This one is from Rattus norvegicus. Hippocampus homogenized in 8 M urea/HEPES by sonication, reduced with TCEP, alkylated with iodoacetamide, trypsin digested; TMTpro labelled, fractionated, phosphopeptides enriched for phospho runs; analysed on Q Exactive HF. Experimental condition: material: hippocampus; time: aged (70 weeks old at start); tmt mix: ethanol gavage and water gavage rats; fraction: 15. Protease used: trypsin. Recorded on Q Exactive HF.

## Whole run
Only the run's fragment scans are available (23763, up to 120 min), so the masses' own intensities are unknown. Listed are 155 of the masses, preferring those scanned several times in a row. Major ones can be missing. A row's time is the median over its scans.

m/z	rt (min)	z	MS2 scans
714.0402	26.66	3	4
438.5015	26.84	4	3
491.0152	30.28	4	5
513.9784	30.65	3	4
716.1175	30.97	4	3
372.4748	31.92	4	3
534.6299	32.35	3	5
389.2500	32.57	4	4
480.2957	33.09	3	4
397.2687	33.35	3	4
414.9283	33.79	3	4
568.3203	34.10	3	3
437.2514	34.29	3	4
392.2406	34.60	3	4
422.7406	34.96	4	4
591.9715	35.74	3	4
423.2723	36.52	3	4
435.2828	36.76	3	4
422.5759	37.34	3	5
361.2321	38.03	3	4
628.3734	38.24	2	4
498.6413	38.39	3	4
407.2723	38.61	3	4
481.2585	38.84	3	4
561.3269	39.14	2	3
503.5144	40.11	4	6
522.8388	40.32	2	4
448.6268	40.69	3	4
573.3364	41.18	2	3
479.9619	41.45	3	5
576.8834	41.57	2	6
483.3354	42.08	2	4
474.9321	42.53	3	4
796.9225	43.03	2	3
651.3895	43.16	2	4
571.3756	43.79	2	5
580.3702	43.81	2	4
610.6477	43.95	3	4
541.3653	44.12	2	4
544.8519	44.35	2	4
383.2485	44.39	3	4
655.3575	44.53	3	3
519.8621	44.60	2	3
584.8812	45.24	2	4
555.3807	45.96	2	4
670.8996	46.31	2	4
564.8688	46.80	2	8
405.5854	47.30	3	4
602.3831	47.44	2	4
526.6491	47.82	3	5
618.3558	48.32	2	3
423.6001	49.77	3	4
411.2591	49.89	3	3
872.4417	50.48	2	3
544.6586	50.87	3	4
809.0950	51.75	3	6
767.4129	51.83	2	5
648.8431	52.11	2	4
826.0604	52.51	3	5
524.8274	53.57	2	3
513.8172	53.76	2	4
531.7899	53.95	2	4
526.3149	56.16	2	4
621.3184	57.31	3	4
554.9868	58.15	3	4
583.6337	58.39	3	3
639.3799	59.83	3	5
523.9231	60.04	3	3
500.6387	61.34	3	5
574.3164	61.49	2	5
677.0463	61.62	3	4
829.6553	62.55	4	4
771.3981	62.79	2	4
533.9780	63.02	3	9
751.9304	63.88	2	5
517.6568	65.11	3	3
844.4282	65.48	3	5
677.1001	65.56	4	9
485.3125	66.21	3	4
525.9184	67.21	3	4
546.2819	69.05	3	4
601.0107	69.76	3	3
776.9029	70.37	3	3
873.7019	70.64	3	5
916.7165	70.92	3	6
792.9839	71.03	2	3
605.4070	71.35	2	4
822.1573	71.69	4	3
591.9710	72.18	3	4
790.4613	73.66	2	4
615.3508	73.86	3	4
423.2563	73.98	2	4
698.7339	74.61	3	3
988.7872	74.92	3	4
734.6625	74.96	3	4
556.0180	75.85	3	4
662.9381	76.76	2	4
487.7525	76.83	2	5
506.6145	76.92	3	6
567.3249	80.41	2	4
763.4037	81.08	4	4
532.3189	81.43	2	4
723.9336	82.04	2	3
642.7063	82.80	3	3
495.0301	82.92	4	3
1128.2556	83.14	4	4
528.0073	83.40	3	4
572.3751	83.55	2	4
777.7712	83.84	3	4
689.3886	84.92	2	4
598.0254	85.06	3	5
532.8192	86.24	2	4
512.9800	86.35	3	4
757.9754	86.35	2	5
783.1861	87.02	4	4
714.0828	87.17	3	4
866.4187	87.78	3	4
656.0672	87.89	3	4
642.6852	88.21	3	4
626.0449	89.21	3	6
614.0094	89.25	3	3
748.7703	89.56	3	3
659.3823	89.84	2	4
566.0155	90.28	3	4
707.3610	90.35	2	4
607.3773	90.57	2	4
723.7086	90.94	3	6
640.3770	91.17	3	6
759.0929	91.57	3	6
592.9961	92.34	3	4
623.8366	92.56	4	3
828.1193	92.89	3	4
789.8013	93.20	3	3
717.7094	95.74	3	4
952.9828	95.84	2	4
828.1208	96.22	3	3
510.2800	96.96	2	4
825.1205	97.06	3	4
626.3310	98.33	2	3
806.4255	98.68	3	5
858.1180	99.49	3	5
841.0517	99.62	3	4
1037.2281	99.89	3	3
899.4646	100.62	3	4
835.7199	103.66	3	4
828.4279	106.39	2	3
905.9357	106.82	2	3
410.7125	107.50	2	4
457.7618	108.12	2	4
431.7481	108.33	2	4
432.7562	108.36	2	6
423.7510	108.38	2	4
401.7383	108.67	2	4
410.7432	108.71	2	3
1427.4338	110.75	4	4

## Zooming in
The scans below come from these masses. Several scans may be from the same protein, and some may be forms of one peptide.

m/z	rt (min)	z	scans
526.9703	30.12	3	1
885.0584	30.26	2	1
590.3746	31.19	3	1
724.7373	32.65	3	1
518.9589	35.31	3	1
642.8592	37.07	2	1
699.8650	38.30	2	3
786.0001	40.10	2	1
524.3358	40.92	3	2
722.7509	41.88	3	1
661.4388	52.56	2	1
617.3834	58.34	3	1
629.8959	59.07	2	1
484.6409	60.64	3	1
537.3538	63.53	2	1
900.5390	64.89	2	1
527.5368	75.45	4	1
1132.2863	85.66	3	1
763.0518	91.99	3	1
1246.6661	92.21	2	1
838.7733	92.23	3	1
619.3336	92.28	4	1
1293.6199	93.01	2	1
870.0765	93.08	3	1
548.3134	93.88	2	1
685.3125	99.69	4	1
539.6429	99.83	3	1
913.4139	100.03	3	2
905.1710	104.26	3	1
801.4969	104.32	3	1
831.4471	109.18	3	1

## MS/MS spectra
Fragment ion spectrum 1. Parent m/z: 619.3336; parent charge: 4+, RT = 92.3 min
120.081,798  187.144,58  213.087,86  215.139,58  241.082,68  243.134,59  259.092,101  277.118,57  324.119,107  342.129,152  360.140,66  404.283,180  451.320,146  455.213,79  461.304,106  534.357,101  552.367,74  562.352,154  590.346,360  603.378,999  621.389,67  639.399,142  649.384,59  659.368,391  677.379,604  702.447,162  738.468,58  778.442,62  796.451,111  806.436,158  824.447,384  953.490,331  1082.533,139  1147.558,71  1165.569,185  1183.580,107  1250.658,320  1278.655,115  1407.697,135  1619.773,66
Matches: no confident match

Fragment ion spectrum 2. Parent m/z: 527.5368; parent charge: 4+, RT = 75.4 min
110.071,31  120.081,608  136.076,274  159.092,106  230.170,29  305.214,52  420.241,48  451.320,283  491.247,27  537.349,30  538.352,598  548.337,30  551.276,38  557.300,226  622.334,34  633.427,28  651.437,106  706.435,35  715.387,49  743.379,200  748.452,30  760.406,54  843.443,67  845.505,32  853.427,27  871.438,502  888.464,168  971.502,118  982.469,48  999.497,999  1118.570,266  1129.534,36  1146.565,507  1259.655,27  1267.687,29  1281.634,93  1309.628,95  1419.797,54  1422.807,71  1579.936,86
Matches:
  [TMTpro]-DHWQQFYFLSK[TMTpro]: firm
Assignments:
immonium H: 110.071
immonium F: 120.081
immonium Y: 136.076
immonium W: 159.092
tag ion: 305.214
b1+: 420.241
y1+: 451.320
b5-H2O++: 491.247
y2+: 538.352
b2+: 557.300
y3-H2O+: 633.427
y3+: 651.437
a3+: 715.387
b3+: 743.379
a4+: 843.443
b4-H2O+: 853.427
b4+: 871.438
a5+: 971.502
b5-NH3+: 982.469
b5+: 999.497
a6+: 1118.570
b6-NH3+: 1129.534
b6+: 1146.565
a7+: 1281.634
b7+: 1309.628

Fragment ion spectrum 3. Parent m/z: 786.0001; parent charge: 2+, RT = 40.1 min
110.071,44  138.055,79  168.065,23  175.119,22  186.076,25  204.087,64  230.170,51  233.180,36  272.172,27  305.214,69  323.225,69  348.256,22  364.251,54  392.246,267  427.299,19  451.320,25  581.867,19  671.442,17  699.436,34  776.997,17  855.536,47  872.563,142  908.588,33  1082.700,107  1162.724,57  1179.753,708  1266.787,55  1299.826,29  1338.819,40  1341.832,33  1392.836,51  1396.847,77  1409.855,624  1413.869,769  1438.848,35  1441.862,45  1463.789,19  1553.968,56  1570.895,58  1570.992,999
Matches:
  [TMTpro]-SPPIPAK[TMTpro]PR: firm
Assignments:
y1+: 175.119
y2+: 272.172
tag ion: 305.214
a1+: 364.251
b1+: 392.246
y8-NH3++: 581.867
a4+: 671.442
b4+: 699.436
precursor-H2O++: 776.997
y5-NH3+: 855.536
y5+: 872.563
internal PPIPAK[TMTpro]: 908.588
y7+: 1082.700
y8-NH3+: 1162.724
y8+: 1179.753
b7+: 1299.826
precursor+: 1570.992

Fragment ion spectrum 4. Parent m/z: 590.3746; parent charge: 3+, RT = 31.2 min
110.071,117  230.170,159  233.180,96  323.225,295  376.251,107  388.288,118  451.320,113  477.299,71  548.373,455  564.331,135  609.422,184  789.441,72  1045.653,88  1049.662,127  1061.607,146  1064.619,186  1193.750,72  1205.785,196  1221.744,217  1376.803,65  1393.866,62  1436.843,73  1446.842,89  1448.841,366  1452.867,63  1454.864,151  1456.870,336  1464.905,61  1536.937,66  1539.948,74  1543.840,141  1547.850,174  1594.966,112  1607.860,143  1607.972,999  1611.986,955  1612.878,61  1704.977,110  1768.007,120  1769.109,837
Matches:
  [TMTpro]-ATSPQK[TMTpro]PK[TMTpro]: firm
Assignments:
b1+: 376.251
y1+: 451.320
b2+: 477.299
y2+: 548.373
b3+: 564.331
b5+: 789.441
a6+: 1193.750
y5+: 1205.785
b6+: 1221.744
y7+: 1393.866
precursor+: 1769.109

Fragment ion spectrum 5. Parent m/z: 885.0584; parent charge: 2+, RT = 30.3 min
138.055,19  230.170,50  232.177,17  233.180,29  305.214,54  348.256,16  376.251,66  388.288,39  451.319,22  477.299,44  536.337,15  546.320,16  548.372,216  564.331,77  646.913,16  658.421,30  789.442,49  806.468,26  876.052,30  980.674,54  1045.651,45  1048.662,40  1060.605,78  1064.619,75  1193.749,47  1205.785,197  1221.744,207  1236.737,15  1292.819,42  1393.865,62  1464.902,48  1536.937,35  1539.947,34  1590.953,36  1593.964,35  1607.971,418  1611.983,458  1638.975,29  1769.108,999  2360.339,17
Same neutral mass as scan 4, in a different charge state. Shared peaks include that scan's b2+, b3+, b5+, b6+, y1+, y2+, y5+ and y7+.
Matches:
  [TMTpro]-ATSPQK[TMTpro]PK[TMTpro]: firm
Assignments:
tag ion: 305.214
a1+: 348.256
b1+: 376.251
y1+: 451.319
b2+: 477.299
a3+: 536.337
b3-H2O+: 546.320
y2+: 548.372
b3+: 564.331
y6++: 646.913
internal PQK[TMTpro]: 658.421
b5+: 789.442
precursor-H2O++: 876.052
y3+: 980.674
a6+: 1193.749
y5+: 1205.785
b6+: 1221.744
y6+: 1292.819
y7+: 1393.865
precursor+: 1769.108

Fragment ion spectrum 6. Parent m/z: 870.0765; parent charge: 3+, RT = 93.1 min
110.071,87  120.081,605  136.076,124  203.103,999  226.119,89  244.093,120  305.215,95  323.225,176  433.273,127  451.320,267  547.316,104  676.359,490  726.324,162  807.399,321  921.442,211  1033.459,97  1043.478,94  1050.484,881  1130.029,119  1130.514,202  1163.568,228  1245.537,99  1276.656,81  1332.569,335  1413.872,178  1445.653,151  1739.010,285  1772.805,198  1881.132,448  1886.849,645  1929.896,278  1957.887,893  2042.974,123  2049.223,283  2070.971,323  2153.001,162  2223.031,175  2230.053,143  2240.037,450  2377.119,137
Matches: none found

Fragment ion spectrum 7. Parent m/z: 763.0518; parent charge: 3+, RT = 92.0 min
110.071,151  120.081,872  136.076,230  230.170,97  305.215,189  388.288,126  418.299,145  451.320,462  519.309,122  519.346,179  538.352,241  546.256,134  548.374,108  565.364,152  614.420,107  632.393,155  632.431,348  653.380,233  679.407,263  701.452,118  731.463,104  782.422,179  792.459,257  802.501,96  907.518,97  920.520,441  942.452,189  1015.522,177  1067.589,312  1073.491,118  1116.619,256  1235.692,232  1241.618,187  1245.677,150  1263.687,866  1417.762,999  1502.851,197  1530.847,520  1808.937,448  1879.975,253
Matches:
  [TMTpro]-ITLC[Carbamidomethyl]QFFMC[Carbamidomethyl]EDSK[TMTpro]: firm
Assignments:
immonium F: 120.081
tag ion: 305.215
b1+: 418.299
y1+: 451.320
b2+: 519.346
y2+: 538.352
b3-H2O+: 614.420
b3+: 632.431
y3+: 653.380
y4+: 782.422
b4+: 792.459
b5+: 920.520
y5+: 942.452
b6+: 1067.589
y6+: 1073.491

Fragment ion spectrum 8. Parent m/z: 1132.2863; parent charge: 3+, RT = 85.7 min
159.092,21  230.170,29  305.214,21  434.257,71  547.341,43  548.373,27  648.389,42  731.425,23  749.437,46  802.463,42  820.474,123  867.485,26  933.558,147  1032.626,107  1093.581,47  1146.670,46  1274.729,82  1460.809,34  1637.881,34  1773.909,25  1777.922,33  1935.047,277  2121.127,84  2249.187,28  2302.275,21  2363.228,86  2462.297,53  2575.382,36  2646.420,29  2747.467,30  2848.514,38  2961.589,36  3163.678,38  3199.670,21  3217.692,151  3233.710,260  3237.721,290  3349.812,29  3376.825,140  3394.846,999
Matches:
  [TMTpro]-ELTTALVNQWPSLSTLSRPEGASNSK[TMTpro]: firm
Assignments:
immonium W: 159.092
tag ion: 305.214
b1+: 434.257
b2+: 547.341
b3+: 648.389
b4-H2O+: 731.425
b4+: 749.437
b5-H2O+: 802.463
b5+: 820.474
y6+: 867.485
b6+: 933.558
b7+: 1032.626
y8+: 1093.581
b8+: 1146.670
b9+: 1274.729
b10+: 1460.809
y13+: 1637.881
y16+: 1935.047
y17+: 2121.127
y18+: 2249.187
b18+: 2302.275
y19+: 2363.228
y20+: 2462.297
y21+: 2575.382
y22+: 2646.420
y23+: 2747.467
y24+: 2848.514
y25+: 2961.589
precursor+: 3394.846

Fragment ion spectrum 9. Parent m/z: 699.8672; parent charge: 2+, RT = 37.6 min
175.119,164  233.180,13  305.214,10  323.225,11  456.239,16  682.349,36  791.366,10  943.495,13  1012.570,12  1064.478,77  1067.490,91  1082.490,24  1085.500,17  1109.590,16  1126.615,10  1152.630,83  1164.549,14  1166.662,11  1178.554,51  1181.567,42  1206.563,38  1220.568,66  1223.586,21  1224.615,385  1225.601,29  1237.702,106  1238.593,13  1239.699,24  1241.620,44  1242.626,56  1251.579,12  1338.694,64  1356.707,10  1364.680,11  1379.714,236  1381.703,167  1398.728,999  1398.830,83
Matches: no confident match

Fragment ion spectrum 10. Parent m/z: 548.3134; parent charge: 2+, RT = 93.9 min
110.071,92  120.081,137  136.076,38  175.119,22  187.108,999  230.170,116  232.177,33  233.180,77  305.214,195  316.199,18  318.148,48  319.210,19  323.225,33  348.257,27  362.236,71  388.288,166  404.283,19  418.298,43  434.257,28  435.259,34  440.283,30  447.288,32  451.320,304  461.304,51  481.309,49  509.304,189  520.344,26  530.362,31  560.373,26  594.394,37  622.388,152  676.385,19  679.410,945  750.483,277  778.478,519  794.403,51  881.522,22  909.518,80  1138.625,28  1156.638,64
Matches:
  [TMTpro]-GFLGVMPA: firm
Assignments:
immonium F: 120.081
y2+: 187.108
tag ion: 305.214
y3+: 318.148
b1+: 362.236
a2+: 481.309
b2+: 509.304
a3+: 594.394
b3+: 622.388
b4+: 679.410
a5+: 750.483
b5+: 778.478
a6+: 881.522
b6+: 909.518

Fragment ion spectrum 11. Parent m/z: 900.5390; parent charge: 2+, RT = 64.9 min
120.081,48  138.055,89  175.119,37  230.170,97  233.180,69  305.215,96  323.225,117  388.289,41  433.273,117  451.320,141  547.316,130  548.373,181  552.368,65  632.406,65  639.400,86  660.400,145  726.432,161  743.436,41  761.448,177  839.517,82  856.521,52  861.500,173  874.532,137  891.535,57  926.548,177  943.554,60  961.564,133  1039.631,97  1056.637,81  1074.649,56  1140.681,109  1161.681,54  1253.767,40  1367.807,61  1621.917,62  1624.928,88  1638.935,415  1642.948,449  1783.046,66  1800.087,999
Matches:
  [TMTpro]-QNLTLSLSSTK[TMTpro]: firm
Assignments:
tag ion: 305.215
b1+: 433.273
y1+: 451.320
b2+: 547.316
y2+: 552.368
a3+: 632.406
y3+: 639.400
b3+: 660.400
y4+: 726.432
b4-H2O+: 743.436
b4+: 761.448
y5+: 839.517
b5-H2O+: 856.521
b5+: 874.532
precursor-H2O++: 891.535
y6+: 926.548
b6-H2O+: 943.554
b6+: 961.564
y7+: 1039.631
b7-H2O+: 1056.637
b7+: 1074.649
y8+: 1140.681
b8+: 1161.681
y9+: 1253.767
y10+: 1367.807

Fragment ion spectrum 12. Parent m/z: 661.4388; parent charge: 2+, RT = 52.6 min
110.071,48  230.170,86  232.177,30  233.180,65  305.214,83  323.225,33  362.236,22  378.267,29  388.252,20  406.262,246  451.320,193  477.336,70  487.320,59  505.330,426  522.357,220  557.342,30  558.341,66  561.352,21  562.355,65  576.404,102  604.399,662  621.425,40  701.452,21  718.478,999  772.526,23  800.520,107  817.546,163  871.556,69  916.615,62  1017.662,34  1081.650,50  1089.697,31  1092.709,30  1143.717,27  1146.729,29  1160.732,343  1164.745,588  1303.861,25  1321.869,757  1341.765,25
Matches:
  [TMTpro]-TVVPVAK[TMTpro]: firm
Assignments:
tag ion: 305.214
a1+: 378.267
b1+: 406.262
y1+: 451.320
a2+: 477.336
b2-H2O+: 487.320
b2+: 505.330
y2+: 522.357
a3+: 576.404
b3+: 604.399
y3+: 621.425
b4+: 701.452
y4+: 718.478
a5+: 772.526
b5+: 800.520
y5+: 817.546
b6+: 871.556
y6+: 916.615
precursor+: 1321.869

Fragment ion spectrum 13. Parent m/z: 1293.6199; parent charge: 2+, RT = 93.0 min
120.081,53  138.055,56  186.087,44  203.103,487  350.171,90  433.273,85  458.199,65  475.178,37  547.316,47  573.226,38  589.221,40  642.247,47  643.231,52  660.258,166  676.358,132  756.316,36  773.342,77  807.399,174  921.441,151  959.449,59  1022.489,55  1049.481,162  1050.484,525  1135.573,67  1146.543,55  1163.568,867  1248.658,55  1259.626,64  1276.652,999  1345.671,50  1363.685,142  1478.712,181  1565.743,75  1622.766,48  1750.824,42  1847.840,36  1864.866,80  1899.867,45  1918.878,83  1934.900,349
Matches:
  [TMTpro]-QNEMNELISDSGQNAITSFPS: firm
Assignments:
immonium F: 120.081
internal GQ: 186.087
y2+: 203.103
y3+: 350.171
b1+: 433.273
b2+: 547.316
b3+: 676.358
b4+: 807.399
b5+: 921.441
a6+: 1022.489
b6+: 1050.484
a7+: 1135.573
b7-NH3+: 1146.543
b7+: 1163.568
a8+: 1248.658
b8-NH3+: 1259.626
b8+: 1276.652
b9-H2O+: 1345.671
b9+: 1363.685
b10+: 1478.712
b11+: 1565.743
b12+: 1622.766
b13+: 1750.824
b14-NH3+: 1847.840
b14+: 1864.866
b15-NH3+: 1918.878

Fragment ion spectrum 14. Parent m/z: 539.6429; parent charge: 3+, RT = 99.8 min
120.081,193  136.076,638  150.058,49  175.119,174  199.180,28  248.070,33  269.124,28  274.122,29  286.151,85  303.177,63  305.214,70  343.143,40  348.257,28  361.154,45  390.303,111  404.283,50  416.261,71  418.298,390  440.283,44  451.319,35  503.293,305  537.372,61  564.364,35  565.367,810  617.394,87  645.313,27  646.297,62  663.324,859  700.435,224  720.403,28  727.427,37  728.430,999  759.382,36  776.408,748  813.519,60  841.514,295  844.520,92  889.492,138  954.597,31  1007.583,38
Matches:
  [TMTpro]-IFYILC[Carbamidomethyl]SLQR: firm
Assignments:
immonium F: 120.081
immonium Y: 136.076
y1+: 175.119
internal C[Carbamidomethyl]S: 248.070
internal LC[Carbamidomethyl]: 274.122
y2-NH3+: 286.151
y2+: 303.177
tag ion: 305.214
internal LC[Carbamidomethyl]S-H2O: 343.143
internal LC[Carbamidomethyl]S: 361.154
a1+: 390.303
y3+: 416.261
b1+: 418.298
y4+: 503.293
a2+: 537.372
b2+: 565.367
y5-H2O+: 645.313
y5-NH3+: 646.297
y5+: 663.324
a3+: 700.435
b3+: 728.430
y6-NH3+: 759.382
y6+: 776.408
a4+: 813.519
b4+: 841.514
y7+: 889.492
b5+: 954.597

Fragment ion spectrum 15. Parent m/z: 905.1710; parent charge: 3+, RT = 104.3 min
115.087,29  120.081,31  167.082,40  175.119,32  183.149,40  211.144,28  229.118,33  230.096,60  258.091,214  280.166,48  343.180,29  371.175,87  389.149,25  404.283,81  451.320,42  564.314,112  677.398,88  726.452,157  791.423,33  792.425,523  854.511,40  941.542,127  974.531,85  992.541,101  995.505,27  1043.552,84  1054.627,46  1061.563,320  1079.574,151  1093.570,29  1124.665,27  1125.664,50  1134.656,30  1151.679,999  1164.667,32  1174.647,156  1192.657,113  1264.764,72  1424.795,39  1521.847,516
Matches:
  [TMTpro]-VC[Carbamidomethyl]LDLSSLPC[Carbamidomethyl]IPLSQPVELLR: firm
Assignments:
y1+: 175.119
internal LP-CO: 183.149
internal LP: 211.144
internal LD: 229.118
internal PC[Carbamidomethyl]-CO: 230.096
internal PC[Carbamidomethyl]: 258.091
internal LPC[Carbamidomethyl]: 371.175
internal C[Carbamidomethyl]LD: 389.149
b1+: 404.283
b2+: 564.314
b3+: 677.398
y6+: 726.452
b4+: 792.425
y7+: 854.511
y8+: 941.542
b6-H2O+: 974.531
b6+: 992.541
y9+: 1054.627
b7-H2O+: 1061.563
b7+: 1079.574
y10-NH3+: 1134.656
y10+: 1151.679
a8+: 1164.667
b8-H2O+: 1174.647
b8+: 1192.657
y11+: 1264.764
y12+: 1424.795
y13+: 1521.847

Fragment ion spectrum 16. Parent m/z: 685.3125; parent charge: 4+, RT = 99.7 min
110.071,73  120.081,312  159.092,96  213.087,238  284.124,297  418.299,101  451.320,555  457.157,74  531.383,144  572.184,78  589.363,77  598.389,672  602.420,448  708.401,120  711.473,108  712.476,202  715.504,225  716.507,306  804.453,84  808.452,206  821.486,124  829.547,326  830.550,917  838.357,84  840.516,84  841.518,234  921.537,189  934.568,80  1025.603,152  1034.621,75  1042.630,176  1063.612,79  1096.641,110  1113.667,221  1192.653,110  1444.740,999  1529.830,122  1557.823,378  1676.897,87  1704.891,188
Matches:
  [TMTpro]-NFAALLEEHDIFVPEDDDDDD: good
Assignments:
immonium H: 110.071
immonium F: 120.081
internal PEDD: 457.157
internal PEDDD: 572.184
b4+: 708.401
b5-NH3+: 804.453
b5+: 821.486
b6+: 934.568
b7+: 1063.612
b8+: 1192.653
b10+: 1444.740
a11+: 1529.830
b11+: 1557.823
a12+: 1676.897
b12+: 1704.891

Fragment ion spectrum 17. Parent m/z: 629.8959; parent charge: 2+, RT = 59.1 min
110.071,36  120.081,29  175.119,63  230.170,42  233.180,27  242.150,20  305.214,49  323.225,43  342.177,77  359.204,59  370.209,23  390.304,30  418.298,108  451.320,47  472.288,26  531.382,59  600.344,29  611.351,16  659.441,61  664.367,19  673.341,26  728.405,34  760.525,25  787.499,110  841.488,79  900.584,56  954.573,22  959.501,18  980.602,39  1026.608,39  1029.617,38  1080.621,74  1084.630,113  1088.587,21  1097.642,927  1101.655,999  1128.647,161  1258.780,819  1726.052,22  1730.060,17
Matches:
  [TMTpro]-LLQQLPSR: firm
Assignments:
y1+: 175.119
tag ion: 305.214
y3-NH3+: 342.177
y3+: 359.204
a1+: 390.304
b1+: 418.298
y4+: 472.288
b2+: 531.382
y5+: 600.344
b3+: 659.441
y6+: 728.405
b4+: 787.499
y7+: 841.488
b5+: 900.584
b6-NH3+: 980.602
precursor+: 1258.780

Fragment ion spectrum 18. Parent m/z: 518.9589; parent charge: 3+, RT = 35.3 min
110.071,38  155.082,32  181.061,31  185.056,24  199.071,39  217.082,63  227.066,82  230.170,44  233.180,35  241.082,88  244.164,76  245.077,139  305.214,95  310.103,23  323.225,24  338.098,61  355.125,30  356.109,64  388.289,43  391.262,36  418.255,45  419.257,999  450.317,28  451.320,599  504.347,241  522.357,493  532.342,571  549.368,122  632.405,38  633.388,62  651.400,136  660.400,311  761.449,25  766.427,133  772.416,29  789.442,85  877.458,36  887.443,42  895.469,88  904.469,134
Matches:
  [TMTpro]-NIQEDEAK[TMTpro]: firm
Assignments:
internal ED-CO: 217.082
internal ED-H2O: 227.066
internal ED: 245.077
tag ion: 305.214
a1+: 391.262
b1+: 419.257
y1+: 451.320
a2+: 504.347
y2+: 522.357
b2+: 532.342
a3+: 632.405
y3-H2O+: 633.388
y3+: 651.400
b3+: 660.400
a4+: 761.449
y4+: 766.427
b4-NH3+: 772.416
b4+: 789.442
y5-H2O+: 877.458
b5-NH3+: 887.443
y5+: 895.469
b5+: 904.469

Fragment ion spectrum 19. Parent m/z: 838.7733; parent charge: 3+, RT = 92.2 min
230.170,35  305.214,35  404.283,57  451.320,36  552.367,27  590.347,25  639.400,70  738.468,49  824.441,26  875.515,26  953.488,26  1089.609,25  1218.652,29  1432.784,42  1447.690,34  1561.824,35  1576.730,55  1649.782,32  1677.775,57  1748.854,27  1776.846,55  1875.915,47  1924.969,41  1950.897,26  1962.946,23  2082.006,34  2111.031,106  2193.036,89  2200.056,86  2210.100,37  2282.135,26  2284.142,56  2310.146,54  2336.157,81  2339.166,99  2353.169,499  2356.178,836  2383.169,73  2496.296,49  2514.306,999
Matches:
  [TMTpro]-VGESFEETLEETVVSTK[TMTpro] plus a sodium ion in place of a proton (+21.982 Da), site not determined: good
Assignments:
tag ion: 305.214
b1+: 404.283
y1+: 451.320
y2+: 552.367
b3+: 590.347
y3+: 639.400
y4+: 738.468
b5+: 824.441
b6+: 953.488
y8+: 1218.652
y10+: 1432.784
b10+: 1447.690
y11+: 1561.824
b11+: 1576.730
a12+: 1649.782
b12+: 1677.775
a13+: 1748.854
b13+: 1776.846
b14+: 1875.915
y14+: 1924.969
b15+: 1962.946
y16+: 2111.031
precursor+: 2514.306

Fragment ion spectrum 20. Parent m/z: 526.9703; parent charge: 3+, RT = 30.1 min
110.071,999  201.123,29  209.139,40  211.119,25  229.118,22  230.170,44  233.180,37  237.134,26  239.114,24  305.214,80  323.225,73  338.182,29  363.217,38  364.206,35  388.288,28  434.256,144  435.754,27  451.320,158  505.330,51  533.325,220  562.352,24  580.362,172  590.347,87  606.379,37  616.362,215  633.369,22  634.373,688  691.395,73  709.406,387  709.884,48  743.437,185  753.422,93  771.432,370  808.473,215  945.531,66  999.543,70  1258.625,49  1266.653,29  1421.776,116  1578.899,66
Matches:
  [TMTpro]-EVTHVEEK[TMTpro]: firm
Assignments:
immonium H: 110.071
internal VT: 201.123
internal HV-CO: 209.139
internal TH-CO: 211.119
internal VE: 229.118
internal HV: 237.134
internal TH: 239.114
tag ion: 305.214
internal VTH: 338.182
b1+: 434.256
b5++: 435.754
y1+: 451.320
a2+: 505.330
b2+: 533.325
y2-H2O+: 562.352
y2+: 580.362
a3+: 606.379
b3-H2O+: 616.362
b3+: 634.373
y3-H2O+: 691.395
y3+: 709.406
a4+: 743.437
b4-H2O+: 753.422
b4+: 771.432
y4+: 808.473
y5+: 945.531
b6+: 999.543
precursor+: 1578.899

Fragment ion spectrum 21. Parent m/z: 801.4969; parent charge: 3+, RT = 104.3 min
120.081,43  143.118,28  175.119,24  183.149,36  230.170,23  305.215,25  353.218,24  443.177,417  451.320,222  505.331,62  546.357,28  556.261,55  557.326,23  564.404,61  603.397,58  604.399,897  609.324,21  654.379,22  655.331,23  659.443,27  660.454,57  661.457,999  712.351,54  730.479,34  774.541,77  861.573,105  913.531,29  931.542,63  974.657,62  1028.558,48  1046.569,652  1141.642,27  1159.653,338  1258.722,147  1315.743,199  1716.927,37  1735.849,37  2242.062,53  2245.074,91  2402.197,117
Matches:
  [TMTpro]-SLVPTEDLVGIISIPLK[TMTpro]: firm
Assignments:
tag ion: 305.215
internal PTED: 443.177
y1+: 451.320
b2+: 505.331
internal PTEDL: 556.261
y2+: 564.404
b3+: 604.399
internal PTEDLV: 655.331
y3+: 661.457
y4+: 774.541
y5+: 861.573
b6-H2O+: 913.531
b6+: 931.542
y6+: 974.657
b7-H2O+: 1028.558
b7+: 1046.569
b8-H2O+: 1141.642
b8+: 1159.653
b9+: 1258.722
b10+: 1315.743

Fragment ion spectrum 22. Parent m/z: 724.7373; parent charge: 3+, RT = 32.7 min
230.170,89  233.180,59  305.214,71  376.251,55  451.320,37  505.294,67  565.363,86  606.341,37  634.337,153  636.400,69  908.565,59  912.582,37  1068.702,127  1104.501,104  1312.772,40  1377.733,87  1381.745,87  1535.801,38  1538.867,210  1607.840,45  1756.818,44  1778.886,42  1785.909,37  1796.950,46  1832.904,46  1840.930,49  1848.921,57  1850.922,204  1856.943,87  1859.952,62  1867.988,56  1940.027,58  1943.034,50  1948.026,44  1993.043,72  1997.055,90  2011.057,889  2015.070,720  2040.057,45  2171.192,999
Matches:
  [TMTpro]-AEEPEEDK[TMTpro]AGGK[TMTpro]: firm
Assignments:
tag ion: 305.214
b1+: 376.251
y1+: 451.320
b2+: 505.294
y3+: 565.363
a3+: 606.341
b3+: 634.337
y4+: 636.400
y5+: 1068.702
b7+: 1104.501
y7+: 1312.772
y9+: 1538.867
b9+: 1607.840
y11+: 1796.950

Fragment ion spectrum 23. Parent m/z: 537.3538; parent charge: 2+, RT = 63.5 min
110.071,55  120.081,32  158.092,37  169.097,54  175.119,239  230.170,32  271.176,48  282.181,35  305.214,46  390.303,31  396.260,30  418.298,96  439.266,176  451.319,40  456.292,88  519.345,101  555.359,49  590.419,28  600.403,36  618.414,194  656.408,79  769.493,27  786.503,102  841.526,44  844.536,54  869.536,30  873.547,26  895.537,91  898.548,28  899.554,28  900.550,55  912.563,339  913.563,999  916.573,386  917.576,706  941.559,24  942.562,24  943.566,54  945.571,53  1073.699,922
Matches:
  [TMTpro]-LTVPALR: firm
Assignments:
y1-NH3+: 158.092
y1+: 175.119
y2-NH3+: 271.176
internal PAL: 282.181
tag ion: 305.214
a1+: 390.303
b1+: 418.298
y4-NH3+: 439.266
y4+: 456.292
b2+: 519.345
y5+: 555.359
a3+: 590.419
b3-H2O+: 600.403
b3+: 618.414
y6+: 656.408
b5+: 786.503
precursor+: 1073.699

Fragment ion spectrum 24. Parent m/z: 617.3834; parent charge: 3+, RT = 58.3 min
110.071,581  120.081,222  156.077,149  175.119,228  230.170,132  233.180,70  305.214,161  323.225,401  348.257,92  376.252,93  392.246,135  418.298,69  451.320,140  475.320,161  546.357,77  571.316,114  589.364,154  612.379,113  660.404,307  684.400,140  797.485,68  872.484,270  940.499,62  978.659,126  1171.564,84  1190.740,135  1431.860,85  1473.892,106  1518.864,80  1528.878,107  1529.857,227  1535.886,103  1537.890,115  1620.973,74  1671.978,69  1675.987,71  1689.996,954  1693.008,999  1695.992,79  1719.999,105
Matches:
  [TMTpro]-AVAK[TMTpro]PDLTSALR: firm
Assignments:
y1+: 175.119
tag ion: 305.214
a1+: 348.257
b1+: 376.252
b2+: 475.320
b3+: 546.357
y6+: 660.404
y8+: 872.484
b4+: 978.659
b6+: 1190.740
b9-H2O+: 1473.892

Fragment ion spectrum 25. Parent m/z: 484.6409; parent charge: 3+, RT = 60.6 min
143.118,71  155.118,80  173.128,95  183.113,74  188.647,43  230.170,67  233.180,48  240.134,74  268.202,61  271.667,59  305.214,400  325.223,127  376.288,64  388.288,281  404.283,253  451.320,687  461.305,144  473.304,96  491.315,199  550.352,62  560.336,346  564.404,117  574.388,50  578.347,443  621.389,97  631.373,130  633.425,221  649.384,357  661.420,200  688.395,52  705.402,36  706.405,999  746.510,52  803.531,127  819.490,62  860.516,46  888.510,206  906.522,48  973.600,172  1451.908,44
Matches:
  [TMTpro]-VSSAGLS[Dehydrated]LK[TMTpro]: good
Assignments:
internal LS[Dehydrated]-CO: 155.118
internal LS[Dehydrated]: 183.113
internal GLS[Dehydrated]: 240.134
tag ion: 305.214
a1+: 376.288
b1+: 404.283
y1+: 451.320
b2-H2O+: 473.304
b2+: 491.315
a3+: 550.352
b3-H2O+: 560.336
y2+: 564.404
b3+: 578.347
a4+: 621.389
b4-H2O+: 631.373
y3+: 633.425
b4+: 649.384
b5-H2O+: 688.395
b5+: 706.405
y4+: 746.510
y5+: 803.531
b6+: 819.490
a7+: 860.516
b7+: 888.510
precursor+: 1451.908

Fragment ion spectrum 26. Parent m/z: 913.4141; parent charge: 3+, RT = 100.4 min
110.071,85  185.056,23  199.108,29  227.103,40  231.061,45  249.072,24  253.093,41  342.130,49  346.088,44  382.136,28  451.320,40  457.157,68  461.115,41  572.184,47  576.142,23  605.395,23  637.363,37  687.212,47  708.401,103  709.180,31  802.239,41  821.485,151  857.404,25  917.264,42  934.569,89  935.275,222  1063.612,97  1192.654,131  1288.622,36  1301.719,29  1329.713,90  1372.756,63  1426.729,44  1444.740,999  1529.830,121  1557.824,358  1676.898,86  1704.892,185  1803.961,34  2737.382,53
The same neutral mass as scan 16, in a different charge state. Shared peaks include scan 16's b4+, b5+, b6+, b7+, b8+, b10+, b11+ and b12+.
Matches:
  [TMTpro]-NFAALLEEHDIFVPEDDDDDD: firm
Assignments:
immonium H: 110.071
internal PE-CO: 199.108
internal PE: 227.103
y2-H2O+: 231.061
y2+: 249.072
internal HD: 253.093
internal PED: 342.130
y3-H2O+: 346.088
internal EHD: 382.136
internal PEDD: 457.157
y4-H2O+: 461.115
internal PEDDD: 572.184
y5-H2O+: 576.142
b3+: 637.363
internal PEDDDD: 687.212
b4+: 708.401
y6+: 709.180
b5+: 821.485
y8-H2O+: 917.264
b6+: 934.569
y8+: 935.275
b7+: 1063.612
b8+: 1192.654
a9+: 1301.719
b9+: 1329.713
b10-H2O+: 1426.729
b10+: 1444.740
a11+: 1529.830
b11+: 1557.824
a12+: 1676.898
b12+: 1704.892
b13+: 1803.961

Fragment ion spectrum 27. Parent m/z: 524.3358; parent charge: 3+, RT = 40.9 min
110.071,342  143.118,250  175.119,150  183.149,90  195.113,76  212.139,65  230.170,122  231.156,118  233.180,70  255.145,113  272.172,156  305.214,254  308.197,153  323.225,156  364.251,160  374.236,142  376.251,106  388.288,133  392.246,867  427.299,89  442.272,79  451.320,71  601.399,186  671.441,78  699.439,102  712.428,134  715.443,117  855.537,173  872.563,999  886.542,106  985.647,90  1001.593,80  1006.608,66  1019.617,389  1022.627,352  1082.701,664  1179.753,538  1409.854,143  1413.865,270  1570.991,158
Same neutral mass as scan 3, at another charge. Shared peaks include that scan's b1+, b4+, y1+, y2+, y5+, y7+ and y8+.
Matches:
  [TMTpro]-SPPIPAK[TMTpro]PR: firm
Assignments:
y1+: 175.119
internal PP: 195.113
y2-NH3+: 255.145
y2+: 272.172
tag ion: 305.214
internal PPI: 308.197
a1+: 364.251
b1+: 392.246
internal PAK[TMTpro]: 601.399
a4+: 671.441
b4+: 699.439
y5-NH3+: 855.537
y5+: 872.563
y6+: 985.647
y7+: 1082.701
y8+: 1179.753
precursor+: 1570.991

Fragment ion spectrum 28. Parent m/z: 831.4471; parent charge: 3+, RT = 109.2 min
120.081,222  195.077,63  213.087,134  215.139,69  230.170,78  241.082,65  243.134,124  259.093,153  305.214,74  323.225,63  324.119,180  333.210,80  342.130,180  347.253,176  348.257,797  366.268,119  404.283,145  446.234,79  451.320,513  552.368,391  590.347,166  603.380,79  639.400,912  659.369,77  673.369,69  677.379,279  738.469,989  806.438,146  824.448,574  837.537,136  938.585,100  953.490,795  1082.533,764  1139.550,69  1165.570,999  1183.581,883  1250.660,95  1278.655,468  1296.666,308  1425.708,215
Against scan 19, the neutral mass is about 21.98 Da lighter. The peaks in common include that scan's b1+, b3+, b5+, b6+, y1+, y2+, y3+ and y4+. Shifted by that mass: that scan's b10+ to 1425.708.
Matches:
  [TMTpro]-VGESFEETLEETVVSTK[TMTpro]: firm
Assignments:
immonium F: 120.081
internal TL: 215.139
internal EE-H2O: 241.082
internal LE: 243.134
internal EE: 259.093
tag ion: 305.214
b1+: 404.283
y1+: 451.320
y2+: 552.368
b3+: 590.347
y3+: 639.400
b4-H2O+: 659.369
b4+: 677.379
y4+: 738.469
b5-H2O+: 806.438
b5+: 824.448
y5+: 837.537
y6+: 938.585
b6+: 953.490
b7+: 1082.533
b8-H2O+: 1165.570
b8+: 1183.581
b9-H2O+: 1278.655
b9+: 1296.666
b10+: 1425.708

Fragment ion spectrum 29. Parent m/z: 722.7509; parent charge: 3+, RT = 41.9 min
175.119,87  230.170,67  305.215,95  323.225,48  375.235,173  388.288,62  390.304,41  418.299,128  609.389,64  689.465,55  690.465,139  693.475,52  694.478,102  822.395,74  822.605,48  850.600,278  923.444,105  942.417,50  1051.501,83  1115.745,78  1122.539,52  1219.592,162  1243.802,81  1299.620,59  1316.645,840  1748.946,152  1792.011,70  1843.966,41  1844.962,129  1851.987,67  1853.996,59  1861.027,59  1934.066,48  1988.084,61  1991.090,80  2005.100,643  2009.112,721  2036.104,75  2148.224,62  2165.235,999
Matches:
  [TMTpro]-LK[TMTpro]PPAQTGSTSDSLR: firm
Assignments:
y1+: 175.119
tag ion: 305.215
y3+: 375.235
a1+: 390.304
b1+: 418.299
y8+: 822.395
a2+: 822.605
b2+: 850.600
y9+: 923.444
y10+: 1051.501
b5+: 1115.745
y11+: 1122.539
y12+: 1219.592
b6+: 1243.802
y13-NH3+: 1299.620
y13+: 1316.645
y14+: 1748.946
b12+: 1792.011
b13-H2O+: 1861.027

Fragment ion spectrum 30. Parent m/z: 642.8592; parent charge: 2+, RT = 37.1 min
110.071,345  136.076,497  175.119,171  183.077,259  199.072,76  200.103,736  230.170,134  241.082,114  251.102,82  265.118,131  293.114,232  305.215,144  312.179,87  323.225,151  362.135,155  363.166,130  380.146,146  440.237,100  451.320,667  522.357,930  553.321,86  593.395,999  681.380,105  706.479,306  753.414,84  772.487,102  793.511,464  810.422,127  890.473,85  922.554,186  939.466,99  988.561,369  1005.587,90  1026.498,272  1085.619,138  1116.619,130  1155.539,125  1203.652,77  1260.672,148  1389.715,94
Matches:
  AQYESLAAK[TMTpro]: firm
Assignments:
immonium Y: 136.076
b2-NH3+: 183.077
b2+: 200.103
internal YE-CO: 265.118
internal YE: 293.114
tag ion: 305.215
internal YES-H2O: 362.135
b3+: 363.166
internal YES: 380.146
y1+: 451.320
y2+: 522.357
y3+: 593.395
y4+: 706.479
y5+: 793.511
y6+: 922.554
y7+: 1085.619

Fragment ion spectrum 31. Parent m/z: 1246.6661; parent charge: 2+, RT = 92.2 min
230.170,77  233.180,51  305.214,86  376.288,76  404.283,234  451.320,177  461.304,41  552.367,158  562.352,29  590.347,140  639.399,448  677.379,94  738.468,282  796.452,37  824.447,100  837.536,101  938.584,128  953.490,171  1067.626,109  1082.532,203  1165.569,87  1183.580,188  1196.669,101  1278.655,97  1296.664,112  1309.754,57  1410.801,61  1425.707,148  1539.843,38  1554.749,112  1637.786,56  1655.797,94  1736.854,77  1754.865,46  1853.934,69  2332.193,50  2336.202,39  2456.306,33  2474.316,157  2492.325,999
Same neutral mass as scan 28, at another charge, but 17 min earlier. Shared peaks include scan 28's b9+, b10+, y1+, y2+, y3+, y4+, y5+ and y6+.
Matches:
  [TMTpro]-VGESFEETLEETVVSTK[TMTpro]: firm
Assignments:
tag ion: 305.214
a1+: 376.288
b1+: 404.283
y1+: 451.320
b2+: 461.304
y2+: 552.367
a3+: 562.352
b3+: 590.347
y3+: 639.399
b4+: 677.379
y4+: 738.468
a5+: 796.452
b5+: 824.447
y5+: 837.536
y6+: 938.584
b6+: 953.490
y7+: 1067.626
b7+: 1082.532
b8-H2O+: 1165.569
b8+: 1183.580
y8+: 1196.669
b9-H2O+: 1278.655
b9+: 1296.664
y9+: 1309.754
y10+: 1410.801
b10+: 1425.707
y11+: 1539.843
b11+: 1554.749
b12-H2O+: 1637.786
b12+: 1655.797
b13-H2O+: 1736.854
b13+: 1754.865
b14+: 1853.934
precursor+: 2492.325

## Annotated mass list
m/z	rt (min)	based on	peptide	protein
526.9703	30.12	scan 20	[TMTpro]-EVTHVEEK[TMTpro]	Ryr3
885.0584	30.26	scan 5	[TMTpro]-ATSPQK[TMTpro]PK[TMTpro]	Mobp
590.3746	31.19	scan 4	[TMTpro]-ATSPQK[TMTpro]PK[TMTpro]	Mobp
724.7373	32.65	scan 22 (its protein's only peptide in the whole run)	[TMTpro]-AEEPEEDK[TMTpro]AGGK[TMTpro]	Fam114a1 (rests on one peptide)
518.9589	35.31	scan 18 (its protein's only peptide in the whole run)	[TMTpro]-NIQEDEAK[TMTpro]	Gabra2 (rests on one peptide)
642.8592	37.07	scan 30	AQYESLAAK[TMTpro]	Ina
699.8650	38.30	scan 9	unknown	-
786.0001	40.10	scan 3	[TMTpro]-SPPIPAK[TMTpro]PR	Mobp
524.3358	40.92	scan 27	[TMTpro]-SPPIPAK[TMTpro]PR	Mobp
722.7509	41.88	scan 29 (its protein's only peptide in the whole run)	[TMTpro]-LK[TMTpro]PPAQTGSTSDSLR	Ashwin (Q5RJT0) (rests on one peptide)
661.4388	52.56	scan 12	[TMTpro]-TVVPVAK[TMTpro]	Crym
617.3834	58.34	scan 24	[TMTpro]-AVAK[TMTpro]PDLTSALR	Ina
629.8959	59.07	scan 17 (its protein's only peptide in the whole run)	[TMTpro]-LLQQLPSR	Lgi4 (rests on one peptide)
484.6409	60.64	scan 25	[TMTpro]-VSSAGLS[Dehydrated]LK[TMTpro]	Ina
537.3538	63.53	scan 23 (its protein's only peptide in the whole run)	[TMTpro]-LTVPALR	G22p1 (rests on one peptide)
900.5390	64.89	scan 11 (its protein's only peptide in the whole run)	[TMTpro]-QNLTLSLSSTK[TMTpro]	Miga1 (rests on one peptide)
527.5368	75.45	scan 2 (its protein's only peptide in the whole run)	[TMTpro]-DHWQQFYFLSK[TMTpro]	Fbxo2 (rests on one peptide)
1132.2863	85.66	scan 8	[TMTpro]-ELTTALVNQWPSLSTLSRPEGASNSK[TMTpro]	Rundc3a
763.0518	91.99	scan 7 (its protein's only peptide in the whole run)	[TMTpro]-ITLC[Carbamidomethyl]QFFMC[Carbamidomethyl]EDSK[TMTpro]	Ubash3b (rests on one peptide)
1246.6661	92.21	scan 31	[TMTpro]-VGESFEETLEETVVSTK[TMTpro]	Ina
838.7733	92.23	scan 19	[TMTpro]-VGESFEETLEETVVSTK[TMTpro], carrying a sodium ion in place of a proton (+21.982 Da) at an undetermined site	Ina
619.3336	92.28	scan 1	unknown	-
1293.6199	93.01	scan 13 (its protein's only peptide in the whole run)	[TMTpro]-QNEMNELISDSGQNAITSFPS	Gjb6 (rests on one peptide)
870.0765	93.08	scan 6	unknown	-
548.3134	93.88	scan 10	[TMTpro]-GFLGVMPA	Crym
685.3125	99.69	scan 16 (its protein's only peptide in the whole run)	[TMTpro]-NFAALLEEHDIFVPEDDDDDD	Smdt1 (rests on one peptide)
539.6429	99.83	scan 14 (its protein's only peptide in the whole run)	[TMTpro]-IFYILC[Carbamidomethyl]SLQR	Fbxo6 (rests on one peptide)
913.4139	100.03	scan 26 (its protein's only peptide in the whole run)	[TMTpro]-NFAALLEEHDIFVPEDDDDDD	Smdt1 (rests on one peptide)
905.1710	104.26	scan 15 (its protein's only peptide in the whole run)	[TMTpro]-VC[Carbamidomethyl]LDLSSLPC[Carbamidomethyl]IPLSQPVELLR	Prmt9 (rests on one peptide)
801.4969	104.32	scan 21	[TMTpro]-SLVPTEDLVGIISIPLK[TMTpro]	Ryr3
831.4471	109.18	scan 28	[TMTpro]-VGESFEETLEETVVSTK[TMTpro]	Ina

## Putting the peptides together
- Scans 3, 4, 5 and 27: 2 peptides of Myelin-associated oligodendrocyte basic protein (Mobp, Q63327). These scans cover residues 72-79 and 107-115 of its 170 residues.
- Scans 10 and 12: 2 peptides of Ketimine reductase mu-crystallin (Crym, Q9QYU4). These scans cover residues 48-54 and 57-64 of its 313 residues.
- Scans 19, 24, 25, 28, 30 and 31: 4 peptides of Alpha-internexin (Ina, P23565). These scans cover residues 255-266, 270-278, 439-447 and 471-487 of its 505 residues.
- Scans 20 and 21: 2 peptides of Ryanodine receptor 3 (Ryr3, A0ABK0LPH6). These scans cover residues 1777-1784 and 2328-2344 of its 4875 residues.